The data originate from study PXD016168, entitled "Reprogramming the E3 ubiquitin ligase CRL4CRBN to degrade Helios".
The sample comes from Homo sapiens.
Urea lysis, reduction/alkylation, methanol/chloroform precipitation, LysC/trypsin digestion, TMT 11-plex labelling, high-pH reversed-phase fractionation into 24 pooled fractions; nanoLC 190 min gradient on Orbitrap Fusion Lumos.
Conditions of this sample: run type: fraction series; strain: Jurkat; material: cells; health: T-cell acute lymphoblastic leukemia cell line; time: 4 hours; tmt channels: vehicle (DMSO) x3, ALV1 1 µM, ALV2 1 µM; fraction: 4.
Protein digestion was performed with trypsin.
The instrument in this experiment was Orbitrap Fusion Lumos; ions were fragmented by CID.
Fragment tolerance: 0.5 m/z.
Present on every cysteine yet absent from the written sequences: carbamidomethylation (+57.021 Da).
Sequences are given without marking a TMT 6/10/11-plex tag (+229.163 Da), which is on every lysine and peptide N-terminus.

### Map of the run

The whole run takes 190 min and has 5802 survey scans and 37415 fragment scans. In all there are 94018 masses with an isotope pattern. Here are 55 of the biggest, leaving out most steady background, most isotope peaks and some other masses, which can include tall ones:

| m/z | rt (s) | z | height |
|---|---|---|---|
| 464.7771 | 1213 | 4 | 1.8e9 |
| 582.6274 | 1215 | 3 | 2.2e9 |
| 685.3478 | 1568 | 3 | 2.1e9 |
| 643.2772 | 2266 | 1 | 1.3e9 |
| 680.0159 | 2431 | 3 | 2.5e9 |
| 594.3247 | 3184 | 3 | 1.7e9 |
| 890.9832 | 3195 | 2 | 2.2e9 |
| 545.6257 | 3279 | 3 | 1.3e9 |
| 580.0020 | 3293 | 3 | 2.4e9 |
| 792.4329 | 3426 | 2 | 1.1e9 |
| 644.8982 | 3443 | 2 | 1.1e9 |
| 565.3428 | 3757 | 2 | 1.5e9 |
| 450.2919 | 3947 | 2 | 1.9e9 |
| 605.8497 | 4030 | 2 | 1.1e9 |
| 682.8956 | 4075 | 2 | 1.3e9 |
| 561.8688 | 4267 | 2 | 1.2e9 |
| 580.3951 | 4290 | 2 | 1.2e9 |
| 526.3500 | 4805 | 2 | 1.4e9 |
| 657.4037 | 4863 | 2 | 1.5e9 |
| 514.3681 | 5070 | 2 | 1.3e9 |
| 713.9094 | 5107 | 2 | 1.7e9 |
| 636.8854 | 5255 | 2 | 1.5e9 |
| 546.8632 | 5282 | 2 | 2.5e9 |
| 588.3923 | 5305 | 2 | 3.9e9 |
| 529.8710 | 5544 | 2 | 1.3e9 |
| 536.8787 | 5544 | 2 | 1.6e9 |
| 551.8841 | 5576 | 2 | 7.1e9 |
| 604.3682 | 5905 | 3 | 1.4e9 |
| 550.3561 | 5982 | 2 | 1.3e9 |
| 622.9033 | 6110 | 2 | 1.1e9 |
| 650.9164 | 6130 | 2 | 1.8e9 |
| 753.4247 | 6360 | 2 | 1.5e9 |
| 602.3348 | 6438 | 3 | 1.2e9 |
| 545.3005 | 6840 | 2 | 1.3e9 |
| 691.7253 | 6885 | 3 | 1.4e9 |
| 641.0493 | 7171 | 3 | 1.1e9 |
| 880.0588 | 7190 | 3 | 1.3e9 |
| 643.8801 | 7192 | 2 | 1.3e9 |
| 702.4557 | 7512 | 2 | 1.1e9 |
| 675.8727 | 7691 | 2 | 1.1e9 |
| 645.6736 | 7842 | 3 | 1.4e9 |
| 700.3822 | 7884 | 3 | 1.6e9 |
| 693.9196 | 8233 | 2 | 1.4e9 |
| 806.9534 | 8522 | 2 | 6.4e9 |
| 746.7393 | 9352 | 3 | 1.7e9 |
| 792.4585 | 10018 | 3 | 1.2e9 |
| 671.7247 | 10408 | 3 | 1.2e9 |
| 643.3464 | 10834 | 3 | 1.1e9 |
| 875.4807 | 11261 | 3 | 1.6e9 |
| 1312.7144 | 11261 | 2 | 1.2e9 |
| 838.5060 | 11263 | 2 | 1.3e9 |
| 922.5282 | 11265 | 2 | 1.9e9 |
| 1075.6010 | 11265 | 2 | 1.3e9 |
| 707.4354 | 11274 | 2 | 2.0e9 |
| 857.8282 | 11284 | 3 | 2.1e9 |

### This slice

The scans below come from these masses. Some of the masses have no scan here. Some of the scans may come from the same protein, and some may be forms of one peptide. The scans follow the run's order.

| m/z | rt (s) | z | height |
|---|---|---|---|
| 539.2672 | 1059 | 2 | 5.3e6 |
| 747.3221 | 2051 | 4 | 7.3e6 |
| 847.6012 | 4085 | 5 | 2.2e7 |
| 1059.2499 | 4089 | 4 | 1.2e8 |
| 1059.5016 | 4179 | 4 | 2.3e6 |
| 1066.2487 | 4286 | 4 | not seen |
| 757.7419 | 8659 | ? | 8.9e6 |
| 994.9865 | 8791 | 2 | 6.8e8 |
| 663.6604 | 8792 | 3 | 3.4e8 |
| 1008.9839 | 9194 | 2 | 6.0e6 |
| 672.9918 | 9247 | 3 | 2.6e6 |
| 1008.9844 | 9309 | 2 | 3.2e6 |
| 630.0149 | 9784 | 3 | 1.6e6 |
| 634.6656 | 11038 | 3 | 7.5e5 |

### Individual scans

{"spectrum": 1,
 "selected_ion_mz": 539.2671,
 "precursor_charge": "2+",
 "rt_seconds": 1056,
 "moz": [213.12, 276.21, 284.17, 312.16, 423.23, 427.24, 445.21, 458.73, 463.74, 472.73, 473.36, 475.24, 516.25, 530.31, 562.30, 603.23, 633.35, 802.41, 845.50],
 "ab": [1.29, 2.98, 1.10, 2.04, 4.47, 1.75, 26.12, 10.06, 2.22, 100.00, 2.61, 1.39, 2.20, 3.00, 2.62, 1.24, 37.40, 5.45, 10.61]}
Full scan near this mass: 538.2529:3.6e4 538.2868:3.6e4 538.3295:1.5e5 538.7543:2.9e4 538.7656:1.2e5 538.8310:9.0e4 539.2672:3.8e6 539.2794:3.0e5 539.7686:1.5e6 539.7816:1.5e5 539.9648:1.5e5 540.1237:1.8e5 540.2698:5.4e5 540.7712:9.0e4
Call: SSASAPDVD - 99%
Explained peaks:
ion	m/z
y4-H2O	427.24
y4	445.21
b3	475.24
y5	516.25
precursor-H2O^2	530.31
b4	562.30
y6	603.23
b5	633.35
b7	845.50

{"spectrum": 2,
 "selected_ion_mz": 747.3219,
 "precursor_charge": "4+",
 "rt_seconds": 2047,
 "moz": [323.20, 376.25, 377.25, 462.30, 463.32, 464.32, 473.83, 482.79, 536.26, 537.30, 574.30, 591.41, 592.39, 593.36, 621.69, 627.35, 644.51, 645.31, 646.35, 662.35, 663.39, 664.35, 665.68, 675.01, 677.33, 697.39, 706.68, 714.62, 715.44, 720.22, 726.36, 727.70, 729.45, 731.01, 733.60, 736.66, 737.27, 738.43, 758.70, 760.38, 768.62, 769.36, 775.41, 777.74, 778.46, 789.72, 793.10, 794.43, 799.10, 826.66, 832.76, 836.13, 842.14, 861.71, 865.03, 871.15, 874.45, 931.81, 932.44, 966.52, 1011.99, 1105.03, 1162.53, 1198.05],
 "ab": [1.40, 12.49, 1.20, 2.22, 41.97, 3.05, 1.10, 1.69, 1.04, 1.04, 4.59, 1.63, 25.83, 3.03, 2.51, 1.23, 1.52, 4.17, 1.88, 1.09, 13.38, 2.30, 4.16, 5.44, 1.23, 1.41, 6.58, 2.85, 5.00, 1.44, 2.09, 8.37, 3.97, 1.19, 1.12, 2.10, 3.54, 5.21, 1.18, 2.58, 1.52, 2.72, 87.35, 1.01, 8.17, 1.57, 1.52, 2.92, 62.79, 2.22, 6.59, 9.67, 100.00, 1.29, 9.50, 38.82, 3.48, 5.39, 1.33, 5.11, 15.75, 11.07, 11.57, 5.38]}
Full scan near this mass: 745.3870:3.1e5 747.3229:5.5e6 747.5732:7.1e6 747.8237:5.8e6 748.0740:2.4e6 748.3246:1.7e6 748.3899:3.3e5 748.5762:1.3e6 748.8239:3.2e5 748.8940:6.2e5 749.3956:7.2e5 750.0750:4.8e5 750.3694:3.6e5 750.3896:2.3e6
Call: QHMENEM(+15.99)AHYACDCWDAESK - 75%; else QHM(+15.99)ENEMAHYACDCWDAESK - 20%
The site of the modification is ambiguous.
Explained peaks, assuming the first:
ion	m/z
y1	376.25
y1 iso1	377.25
y2	463.32
y2 iso1	464.32
y3-H2O	574.30
y3	592.39
y3 iso1	593.36
y4-H2O	645.31
y4-H2O iso1	646.35
y4	663.39
y4 iso1	664.35
b4-NH3	738.43
y5-H2O	760.38
b16^3	775.41
y5	778.46
b11^2	794.43
b17^3	799.10
b18-H2O^3	836.13
b18^3	842.14
b19^3	871.15
b12^2	874.45
b13^2	931.81
b14^2	1011.99
b15^2	1105.03
b16^2	1162.53
b17^2	1198.05

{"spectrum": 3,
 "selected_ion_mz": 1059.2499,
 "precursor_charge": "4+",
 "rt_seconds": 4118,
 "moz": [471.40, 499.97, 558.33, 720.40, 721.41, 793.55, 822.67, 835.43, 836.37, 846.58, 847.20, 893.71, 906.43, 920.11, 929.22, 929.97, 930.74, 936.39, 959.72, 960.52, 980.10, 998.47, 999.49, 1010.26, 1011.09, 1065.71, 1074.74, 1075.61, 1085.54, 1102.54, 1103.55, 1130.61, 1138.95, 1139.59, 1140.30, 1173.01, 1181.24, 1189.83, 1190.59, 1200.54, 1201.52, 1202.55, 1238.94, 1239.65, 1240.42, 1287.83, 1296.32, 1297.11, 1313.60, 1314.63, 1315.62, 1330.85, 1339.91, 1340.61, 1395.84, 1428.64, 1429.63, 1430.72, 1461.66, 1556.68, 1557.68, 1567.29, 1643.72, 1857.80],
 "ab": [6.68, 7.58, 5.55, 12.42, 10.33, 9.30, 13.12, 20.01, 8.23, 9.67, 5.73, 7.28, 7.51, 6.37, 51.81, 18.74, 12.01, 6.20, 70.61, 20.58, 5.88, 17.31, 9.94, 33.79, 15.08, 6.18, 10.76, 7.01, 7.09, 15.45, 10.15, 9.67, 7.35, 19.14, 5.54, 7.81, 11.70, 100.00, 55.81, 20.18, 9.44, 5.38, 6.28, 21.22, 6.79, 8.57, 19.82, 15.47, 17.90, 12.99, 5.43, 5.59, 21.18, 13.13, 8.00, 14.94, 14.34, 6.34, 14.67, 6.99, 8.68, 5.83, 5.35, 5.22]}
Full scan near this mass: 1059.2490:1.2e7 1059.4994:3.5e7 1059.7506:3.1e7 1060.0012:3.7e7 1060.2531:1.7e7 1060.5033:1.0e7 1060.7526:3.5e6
Call: QISYNYSDLDQSNVTEETPEGEEHHPVADTENK - 99%
Explained peaks:
ion	m/z
b2	471.40
b3	558.33
y4	720.40
y19^3	793.55
y5 or b5	835.43
y13^2	846.58
y22^3	893.71
y6	906.43
b14^2	929.22
y23^3	936.39
y15^2	959.72
b6	998.47
b6 iso1	999.49
y16^2	1010.26
y17-H2O^2	1065.71
y17^2	1074.74
b7	1085.54
y8	1102.54
y8 iso1	1103.55
y18^2	1138.95
y19^2	1189.83
b8	1200.54
b8 iso1	1201.52
y20^2	1238.94
y9	1239.65
y21^2	1296.32
b9	1313.60
b9 iso1	1314.63
y22^2	1339.91
b10	1428.64
y24^2	1461.66
b11	1556.68
b25-H2O^2	1557.68
b12	1643.72

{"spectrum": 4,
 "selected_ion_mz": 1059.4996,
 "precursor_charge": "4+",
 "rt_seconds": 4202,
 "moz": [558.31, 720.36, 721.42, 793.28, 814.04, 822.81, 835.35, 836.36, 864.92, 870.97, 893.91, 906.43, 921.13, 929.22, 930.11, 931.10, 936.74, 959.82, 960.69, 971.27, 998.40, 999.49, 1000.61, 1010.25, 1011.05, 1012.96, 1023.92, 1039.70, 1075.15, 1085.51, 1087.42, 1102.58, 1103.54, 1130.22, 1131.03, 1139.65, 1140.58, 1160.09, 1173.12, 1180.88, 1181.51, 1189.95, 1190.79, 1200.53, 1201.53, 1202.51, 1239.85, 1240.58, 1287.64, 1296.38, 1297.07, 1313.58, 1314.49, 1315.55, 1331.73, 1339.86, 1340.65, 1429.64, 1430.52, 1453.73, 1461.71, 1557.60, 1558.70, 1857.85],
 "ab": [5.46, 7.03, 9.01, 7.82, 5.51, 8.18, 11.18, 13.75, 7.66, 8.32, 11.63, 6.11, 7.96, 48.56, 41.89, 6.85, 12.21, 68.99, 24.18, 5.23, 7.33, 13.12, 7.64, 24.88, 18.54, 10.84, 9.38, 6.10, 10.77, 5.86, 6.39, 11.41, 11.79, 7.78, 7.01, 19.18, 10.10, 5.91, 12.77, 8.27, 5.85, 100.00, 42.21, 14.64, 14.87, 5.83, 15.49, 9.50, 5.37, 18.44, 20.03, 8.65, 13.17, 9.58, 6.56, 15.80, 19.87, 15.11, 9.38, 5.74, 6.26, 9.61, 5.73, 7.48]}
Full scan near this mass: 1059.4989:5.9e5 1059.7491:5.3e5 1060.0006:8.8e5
Compared with scan 3, this peptide measures about 1.00 Da heavier. Recurring here: scan 3's y4, y6, y8, y15^2, y16^2, y19^2, y21^2 and y22^2.
Call: QISYN(+0.98)YSDLDQSNVTEETPEGEEHHPVADTENK - 85%; else QISYNYSDLDQSNVTEETPEGEEHHPVADTENK with an M+1 precursor - 10%
Explained peaks, assuming the first:
ion	m/z
b3	558.31
y4	720.36
b4	721.42
y5	835.35
b5	836.36
y6	906.43
y15^2	959.82
b6	999.49
b6 iso1	1000.61
y16^2	1010.25
y8-NH3	1085.51
y8	1102.58
y18-H2O^2	1130.22
y19^2	1189.95
b8	1201.53
b8 iso1	1202.51
y21^2	1296.38
b9	1314.49
b9 iso1	1315.55
y22^2	1339.86
b10	1429.64
b10 iso1	1430.52
b11	1557.60
b11 iso1	1558.70
b14	1857.85

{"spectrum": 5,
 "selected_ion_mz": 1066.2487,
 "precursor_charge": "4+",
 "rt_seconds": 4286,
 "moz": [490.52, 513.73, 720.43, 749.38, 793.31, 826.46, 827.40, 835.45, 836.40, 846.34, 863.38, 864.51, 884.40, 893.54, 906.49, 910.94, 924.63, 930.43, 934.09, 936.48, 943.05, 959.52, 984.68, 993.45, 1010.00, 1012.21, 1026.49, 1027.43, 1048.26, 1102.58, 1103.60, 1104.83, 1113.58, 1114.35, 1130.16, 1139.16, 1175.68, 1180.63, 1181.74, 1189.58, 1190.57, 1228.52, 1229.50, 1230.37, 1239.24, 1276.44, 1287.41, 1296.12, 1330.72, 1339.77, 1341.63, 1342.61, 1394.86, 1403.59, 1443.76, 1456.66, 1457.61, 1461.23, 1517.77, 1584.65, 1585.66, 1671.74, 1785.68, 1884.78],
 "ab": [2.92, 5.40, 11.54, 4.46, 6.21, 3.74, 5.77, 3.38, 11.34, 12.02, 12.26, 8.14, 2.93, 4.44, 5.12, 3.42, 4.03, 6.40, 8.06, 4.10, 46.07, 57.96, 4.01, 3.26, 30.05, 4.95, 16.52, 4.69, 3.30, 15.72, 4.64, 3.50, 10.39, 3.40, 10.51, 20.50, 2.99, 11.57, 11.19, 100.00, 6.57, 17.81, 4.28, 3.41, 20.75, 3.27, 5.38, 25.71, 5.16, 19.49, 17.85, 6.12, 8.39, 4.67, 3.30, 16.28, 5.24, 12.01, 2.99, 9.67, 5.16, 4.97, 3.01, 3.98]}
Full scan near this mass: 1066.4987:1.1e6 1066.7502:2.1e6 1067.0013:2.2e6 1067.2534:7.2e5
Relative to scan 3, the neutral mass is about 28.00 Da heavier. Recurring here: that scan's y15^2, y16^2, y18^2, y19^2, y20^2, y21^2, y22^2 and y24^2. Shifted by that mass: scan 3's b6 to 1026.49, b8 to 1228.52, b9 to 1341.63, b10 to 1456.66, b11 to 1584.65.
Call: QIS(+27.99)YNYSDLDQSNVTEETPEGEEHHPVADTENK - 85%
Explained peaks:
ion	m/z
y4	720.43
b4	749.38
y5	835.45
b12^2	836.40
y13^2 or b5-NH3	846.34
b5	863.38
b5 iso1	864.51
y6	906.49
y14^2	910.94
b14^2	943.05
y15^2	959.52
y16^2	1010.00
b6	1026.49
b6 iso1	1027.43
y8	1102.58
y8 iso1	1103.60
b7 or b17-H2O^2	1113.58
y18-H2O^2	1130.16
y18^2	1139.16
y19-H2O^2	1180.63
y19^2	1189.58
b8	1228.52
b8 iso1	1229.50
y20^2	1239.24
y21^2	1296.12
y22-H2O^2	1330.72
y22^2	1339.77
b9	1341.63
b9 iso1	1342.61
y23-H2O^2	1394.86
y23^2	1403.59
b23^2	1443.76
b10	1456.66
b10 iso1	1457.61
y24^2	1461.23
y25^2	1517.77
b11	1584.65
b11 iso1	1585.66
b12	1671.74
b13	1785.68
b14	1884.78

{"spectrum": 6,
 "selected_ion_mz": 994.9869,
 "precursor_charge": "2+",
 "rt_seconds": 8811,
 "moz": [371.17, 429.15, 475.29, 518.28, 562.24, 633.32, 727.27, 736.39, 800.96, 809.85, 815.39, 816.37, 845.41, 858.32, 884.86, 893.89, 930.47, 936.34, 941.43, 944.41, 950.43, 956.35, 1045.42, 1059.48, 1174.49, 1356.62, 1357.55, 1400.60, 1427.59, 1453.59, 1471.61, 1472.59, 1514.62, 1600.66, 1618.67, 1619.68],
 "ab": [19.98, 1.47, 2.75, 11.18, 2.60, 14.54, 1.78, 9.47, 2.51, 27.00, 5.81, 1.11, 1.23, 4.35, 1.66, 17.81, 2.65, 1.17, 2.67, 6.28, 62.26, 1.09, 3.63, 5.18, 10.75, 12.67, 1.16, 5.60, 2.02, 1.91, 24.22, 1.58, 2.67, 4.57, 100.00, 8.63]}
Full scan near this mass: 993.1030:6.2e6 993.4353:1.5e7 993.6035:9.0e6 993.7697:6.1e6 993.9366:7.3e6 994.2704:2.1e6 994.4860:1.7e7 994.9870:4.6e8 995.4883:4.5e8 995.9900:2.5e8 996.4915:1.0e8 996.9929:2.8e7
Against scan 1, this peptide measures about 911.44 Da heavier. The peaks in common include that scan's b3, b4, b5 and b7. Shifted by that mass: that scan's y4 to 1356.62 (y13 here), y5 to 1427.59 (y14 here), y6 to 1514.62 (y15 here).
Call: SSASAPDVDDPEAFPALA - 99%
Explained peaks:
ion	m/z
y4	371.17
b3	475.29
y5	518.28
b4	562.24
b5	633.32
y8	815.39
y8 iso1	816.37
b7	845.41
y9	930.47
b8	944.41
y10	1045.42
b9	1059.48
b10	1174.49
y13	1356.62
y13 iso1	1357.55
b12	1400.60
y14	1427.59
b13-H2O	1453.59
b13	1471.61
b13 iso1	1472.59
y15	1514.62
b14-H2O	1600.66
b14	1618.67
b14 iso1	1619.68

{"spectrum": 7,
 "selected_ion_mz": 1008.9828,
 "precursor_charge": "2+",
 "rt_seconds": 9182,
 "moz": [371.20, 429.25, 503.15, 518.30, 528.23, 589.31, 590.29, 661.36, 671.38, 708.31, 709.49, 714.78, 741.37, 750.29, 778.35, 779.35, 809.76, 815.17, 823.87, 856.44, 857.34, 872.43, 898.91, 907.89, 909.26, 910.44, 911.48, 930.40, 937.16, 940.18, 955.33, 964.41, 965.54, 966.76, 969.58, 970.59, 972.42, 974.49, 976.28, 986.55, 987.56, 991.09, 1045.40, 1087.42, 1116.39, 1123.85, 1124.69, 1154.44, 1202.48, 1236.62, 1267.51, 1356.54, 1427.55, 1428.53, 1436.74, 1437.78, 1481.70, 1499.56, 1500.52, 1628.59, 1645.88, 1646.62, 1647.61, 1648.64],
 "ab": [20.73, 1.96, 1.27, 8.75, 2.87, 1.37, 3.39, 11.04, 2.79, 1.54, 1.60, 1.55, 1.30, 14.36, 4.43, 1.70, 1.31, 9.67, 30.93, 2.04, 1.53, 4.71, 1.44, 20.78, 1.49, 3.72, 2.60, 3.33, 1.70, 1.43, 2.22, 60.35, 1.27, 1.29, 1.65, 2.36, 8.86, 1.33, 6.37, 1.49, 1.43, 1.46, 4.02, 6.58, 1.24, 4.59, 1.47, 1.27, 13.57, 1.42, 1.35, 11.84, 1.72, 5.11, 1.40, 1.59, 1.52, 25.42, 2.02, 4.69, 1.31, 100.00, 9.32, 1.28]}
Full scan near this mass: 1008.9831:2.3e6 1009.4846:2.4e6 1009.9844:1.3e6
Call: S(+27.99)SASAPDVDDPEAFPALA - 40%; else SS(+27.99)ASAPDVDDPEAFPALA - 40%; else SSAS(+27.99)APDVDDPEAFPALA - 10%
The site of the modification is ambiguous.
Explained peaks, assuming the first:
ion	m/z
y4	371.20
y5	518.30
y6	589.31
b4	590.29
b5	661.36
y8	815.17
y9	930.40
b8	972.42
y10	1045.40
b9	1087.42
b10	1202.48
y13	1356.54
b12	1428.53
b13	1499.56
b13 iso1	1500.52
b14-H2O	1628.59
b14	1646.62
b14 iso1	1647.61

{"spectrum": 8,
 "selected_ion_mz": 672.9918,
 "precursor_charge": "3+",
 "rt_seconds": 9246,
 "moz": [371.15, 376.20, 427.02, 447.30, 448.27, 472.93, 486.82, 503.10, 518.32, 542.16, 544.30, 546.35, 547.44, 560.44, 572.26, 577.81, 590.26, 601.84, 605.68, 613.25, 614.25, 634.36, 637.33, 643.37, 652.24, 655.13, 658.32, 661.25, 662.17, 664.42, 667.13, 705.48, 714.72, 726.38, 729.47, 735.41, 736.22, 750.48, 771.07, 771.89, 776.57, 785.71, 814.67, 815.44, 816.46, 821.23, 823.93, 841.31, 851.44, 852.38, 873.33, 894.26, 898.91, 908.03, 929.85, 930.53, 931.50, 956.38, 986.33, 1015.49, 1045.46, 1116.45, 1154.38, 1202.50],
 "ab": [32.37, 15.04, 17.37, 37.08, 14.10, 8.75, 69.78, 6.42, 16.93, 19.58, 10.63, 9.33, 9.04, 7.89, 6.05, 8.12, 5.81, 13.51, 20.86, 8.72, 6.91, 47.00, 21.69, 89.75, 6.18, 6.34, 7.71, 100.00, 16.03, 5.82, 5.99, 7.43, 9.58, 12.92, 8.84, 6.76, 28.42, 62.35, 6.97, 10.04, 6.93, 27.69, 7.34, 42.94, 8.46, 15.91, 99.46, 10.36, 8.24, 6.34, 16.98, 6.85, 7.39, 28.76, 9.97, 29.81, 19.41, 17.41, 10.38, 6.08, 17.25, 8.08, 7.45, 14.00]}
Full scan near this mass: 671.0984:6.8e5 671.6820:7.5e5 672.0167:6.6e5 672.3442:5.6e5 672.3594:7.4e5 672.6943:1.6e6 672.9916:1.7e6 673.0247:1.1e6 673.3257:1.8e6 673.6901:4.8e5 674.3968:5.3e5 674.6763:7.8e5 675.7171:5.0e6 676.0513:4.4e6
Call: S(+27.99)SASAPDVDDPEAFPALA - 15%; else SS(+27.99)ASAPDVDDPEAFPALA - 15%; else SSAS(+27.99)APDVDDPEAFPALA - 5%
The site of the modification is ambiguous.
Explained peaks, assuming the first:
ion	m/z
y4	371.15
b8^2	486.82
b3	503.10
y5	518.32
b9^2	544.30
b4-H2O	572.26
b4	590.26
b10^2	601.84
b5-H2O	643.37
b5	661.25
b5 iso1	662.17
precursor-H2O^3	667.13
b12^2	714.72
b13^2	750.48
y8	815.44
y8 iso1	816.46
b14^2	823.93
b7	873.33
b16-H2O^2	898.91
b16^2	908.03
y9	930.53
y9 iso1	931.50
y10	1045.46
b10	1202.50

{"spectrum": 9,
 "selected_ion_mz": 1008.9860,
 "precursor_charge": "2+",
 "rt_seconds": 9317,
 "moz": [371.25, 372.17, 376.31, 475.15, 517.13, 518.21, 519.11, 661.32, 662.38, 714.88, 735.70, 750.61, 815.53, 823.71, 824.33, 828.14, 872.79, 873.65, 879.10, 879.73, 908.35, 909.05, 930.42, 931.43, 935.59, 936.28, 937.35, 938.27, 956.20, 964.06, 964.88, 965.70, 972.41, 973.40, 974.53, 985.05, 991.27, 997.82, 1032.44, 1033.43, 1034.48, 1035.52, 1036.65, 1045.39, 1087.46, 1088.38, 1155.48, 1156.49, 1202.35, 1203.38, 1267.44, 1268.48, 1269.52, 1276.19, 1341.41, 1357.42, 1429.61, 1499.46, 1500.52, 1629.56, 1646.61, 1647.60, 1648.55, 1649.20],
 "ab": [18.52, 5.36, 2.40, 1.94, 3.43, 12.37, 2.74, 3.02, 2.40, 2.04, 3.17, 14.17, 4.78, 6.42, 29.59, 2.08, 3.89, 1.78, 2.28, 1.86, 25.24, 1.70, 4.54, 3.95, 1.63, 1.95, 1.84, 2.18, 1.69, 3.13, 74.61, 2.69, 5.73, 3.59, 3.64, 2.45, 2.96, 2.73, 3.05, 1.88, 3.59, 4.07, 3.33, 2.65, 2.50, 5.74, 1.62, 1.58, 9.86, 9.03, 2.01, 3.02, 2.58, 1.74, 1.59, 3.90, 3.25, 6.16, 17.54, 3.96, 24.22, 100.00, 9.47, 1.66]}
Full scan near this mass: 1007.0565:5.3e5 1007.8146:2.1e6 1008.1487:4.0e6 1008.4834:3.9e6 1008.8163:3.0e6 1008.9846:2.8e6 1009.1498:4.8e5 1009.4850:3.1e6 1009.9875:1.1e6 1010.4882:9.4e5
Call: SSAS(+27.99)APDVDDPEAFPALA - 25%; else S(+27.99)SASAPDVDDPEAFPALA - 5%; else SS(+27.99)ASAPDVDDPEAFPALA - 5%
The site of the modification is ambiguous.
Explained peaks, assuming the first:
ion	m/z
y4	371.25
y4 iso1	372.17
a2	376.31
y5	518.21
y5 iso1	519.11
b5	661.32
y8	815.53
y9	930.42
b8	972.41
b8 iso1	973.40
y10	1045.39
b9	1087.46
b10	1202.35
b10 iso1	1203.38
b13	1499.46
b14	1646.61

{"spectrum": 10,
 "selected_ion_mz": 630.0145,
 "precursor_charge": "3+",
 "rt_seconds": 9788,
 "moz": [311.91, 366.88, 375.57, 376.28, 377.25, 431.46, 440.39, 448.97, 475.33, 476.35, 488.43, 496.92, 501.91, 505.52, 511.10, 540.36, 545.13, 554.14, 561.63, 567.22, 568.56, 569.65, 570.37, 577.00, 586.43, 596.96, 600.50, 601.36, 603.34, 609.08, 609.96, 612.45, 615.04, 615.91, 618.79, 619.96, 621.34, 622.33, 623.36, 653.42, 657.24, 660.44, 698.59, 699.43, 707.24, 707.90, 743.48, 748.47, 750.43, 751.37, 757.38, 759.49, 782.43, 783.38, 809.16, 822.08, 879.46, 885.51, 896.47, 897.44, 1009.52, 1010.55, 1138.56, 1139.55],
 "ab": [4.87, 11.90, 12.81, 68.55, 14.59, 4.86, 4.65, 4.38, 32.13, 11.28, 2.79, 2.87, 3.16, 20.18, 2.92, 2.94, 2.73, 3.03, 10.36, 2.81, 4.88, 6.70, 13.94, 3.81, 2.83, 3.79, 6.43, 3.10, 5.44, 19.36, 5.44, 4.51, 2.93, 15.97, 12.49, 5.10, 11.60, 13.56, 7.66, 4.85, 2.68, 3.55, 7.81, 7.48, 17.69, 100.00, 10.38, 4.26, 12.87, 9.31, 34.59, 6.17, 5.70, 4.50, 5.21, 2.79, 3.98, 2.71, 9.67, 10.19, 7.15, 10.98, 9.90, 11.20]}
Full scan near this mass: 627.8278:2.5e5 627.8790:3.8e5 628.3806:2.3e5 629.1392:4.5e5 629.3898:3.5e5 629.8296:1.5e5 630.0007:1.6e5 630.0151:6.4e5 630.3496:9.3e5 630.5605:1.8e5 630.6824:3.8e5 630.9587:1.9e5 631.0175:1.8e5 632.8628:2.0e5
Call: FYLENLEQM(+15.99)VK - 99%
Explained peaks:
ion	m/z
y1	376.28
y2	475.33
y2 iso1	476.35
b6^2	505.52
b2	540.36
y8^2	618.79
y3	622.33
b3	653.42
b9^2	707.24
y4	750.43
b10^2	757.38
b4	782.43
y5	879.46
b5	896.47
b6	1009.52
b7	1138.56

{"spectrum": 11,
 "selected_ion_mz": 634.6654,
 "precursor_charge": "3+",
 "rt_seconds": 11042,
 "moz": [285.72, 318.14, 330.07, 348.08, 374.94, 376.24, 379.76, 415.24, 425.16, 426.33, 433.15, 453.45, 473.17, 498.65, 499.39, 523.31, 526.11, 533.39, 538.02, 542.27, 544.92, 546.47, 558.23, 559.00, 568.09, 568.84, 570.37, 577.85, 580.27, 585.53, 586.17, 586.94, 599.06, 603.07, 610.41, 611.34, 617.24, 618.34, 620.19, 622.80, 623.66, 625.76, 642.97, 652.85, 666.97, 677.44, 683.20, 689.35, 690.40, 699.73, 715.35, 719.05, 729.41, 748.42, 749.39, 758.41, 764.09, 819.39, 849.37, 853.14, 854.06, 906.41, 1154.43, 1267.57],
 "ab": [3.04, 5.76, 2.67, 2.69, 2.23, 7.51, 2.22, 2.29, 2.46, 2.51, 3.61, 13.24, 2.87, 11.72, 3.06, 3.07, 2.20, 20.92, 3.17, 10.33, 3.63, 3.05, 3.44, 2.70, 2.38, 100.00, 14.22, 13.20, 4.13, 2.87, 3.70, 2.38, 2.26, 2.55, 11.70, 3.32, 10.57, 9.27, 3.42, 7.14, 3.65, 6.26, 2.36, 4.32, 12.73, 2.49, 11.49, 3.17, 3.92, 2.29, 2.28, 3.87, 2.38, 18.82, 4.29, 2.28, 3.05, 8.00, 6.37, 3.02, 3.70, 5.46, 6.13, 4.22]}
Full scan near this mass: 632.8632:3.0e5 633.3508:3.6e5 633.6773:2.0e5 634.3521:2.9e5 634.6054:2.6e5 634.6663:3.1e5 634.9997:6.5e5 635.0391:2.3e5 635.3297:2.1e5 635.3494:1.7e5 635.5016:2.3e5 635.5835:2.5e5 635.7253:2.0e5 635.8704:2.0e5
Call: TLNMCFSALPSYIR - 99%
Explained peaks:
ion	m/z
y5^2	318.14
b2-H2O	426.33
y3-H2O	433.15
y8^2	453.45
b6^2	498.65
b7-H2O^2	533.39
b7^2	542.27
b3	558.23
b8-H2O^2	568.84
b8^2	577.85
y5-H2O	617.24
b10^2	683.20
b4	689.35
y6	748.42
y6 iso1	749.39
y7	819.39
b5	849.37
y8	906.41
b8	1154.43
b9	1267.57

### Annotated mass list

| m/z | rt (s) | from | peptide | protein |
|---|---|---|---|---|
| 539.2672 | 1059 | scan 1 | SSASAPDVD | SERBP1 |
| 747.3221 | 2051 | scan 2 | QHMENEM(+15.99)AHYACDCWDAESK (site uncertain) | GARS1 |
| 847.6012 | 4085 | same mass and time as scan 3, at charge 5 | QISYNYSDLDQSNVTEETPEGEEHHPVADTENK | SERBP1 |
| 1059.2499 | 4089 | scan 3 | QISYNYSDLDQSNVTEETPEGEEHHPVADTENK | SERBP1 |
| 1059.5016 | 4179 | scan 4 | QISYN(+0.98)YSDLDQSNVTEETPEGEEHHPVADTENK (modification uncertain) | SERBP1 |
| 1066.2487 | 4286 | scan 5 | QIS(+27.99)YNYSDLDQSNVTEETPEGEEHHPVADTENK | SERBP1 |
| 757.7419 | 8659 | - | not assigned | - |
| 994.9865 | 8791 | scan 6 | SSASAPDVDDPEAFPALA | SERBP1 |
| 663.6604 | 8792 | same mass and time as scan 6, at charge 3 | SSASAPDVDDPEAFPALA | SERBP1 |
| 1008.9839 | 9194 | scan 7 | S(+27.99)SASAPDVDDPEAFPALA (site uncertain) | SERBP1 |
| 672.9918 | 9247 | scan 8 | S(+27.99)SASAPDVDDPEAFPALA (only a guess) | SERBP1, if the peptide is right |
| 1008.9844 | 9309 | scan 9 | SSAS(+27.99)APDVDDPEAFPALA (only a guess) | SERBP1, if the peptide is right |
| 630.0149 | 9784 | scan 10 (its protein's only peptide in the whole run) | FYLENLEQM(+15.99)VK | NOC3L (rests on one peptide) |
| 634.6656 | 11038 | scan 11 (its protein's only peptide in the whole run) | TLNMCFSALPSYIR | HEG1 (rests on one peptide) |

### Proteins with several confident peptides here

- Scans 1, 3, 4, 5, 6 and 7: 3 peptides of SERPINE1 mRNA-binding protein 1 (SERBP1, Q8NC51). These scans cover residues 241-273 and 391-408 of its 408 residues. Scans 8 and 9 may belong here too.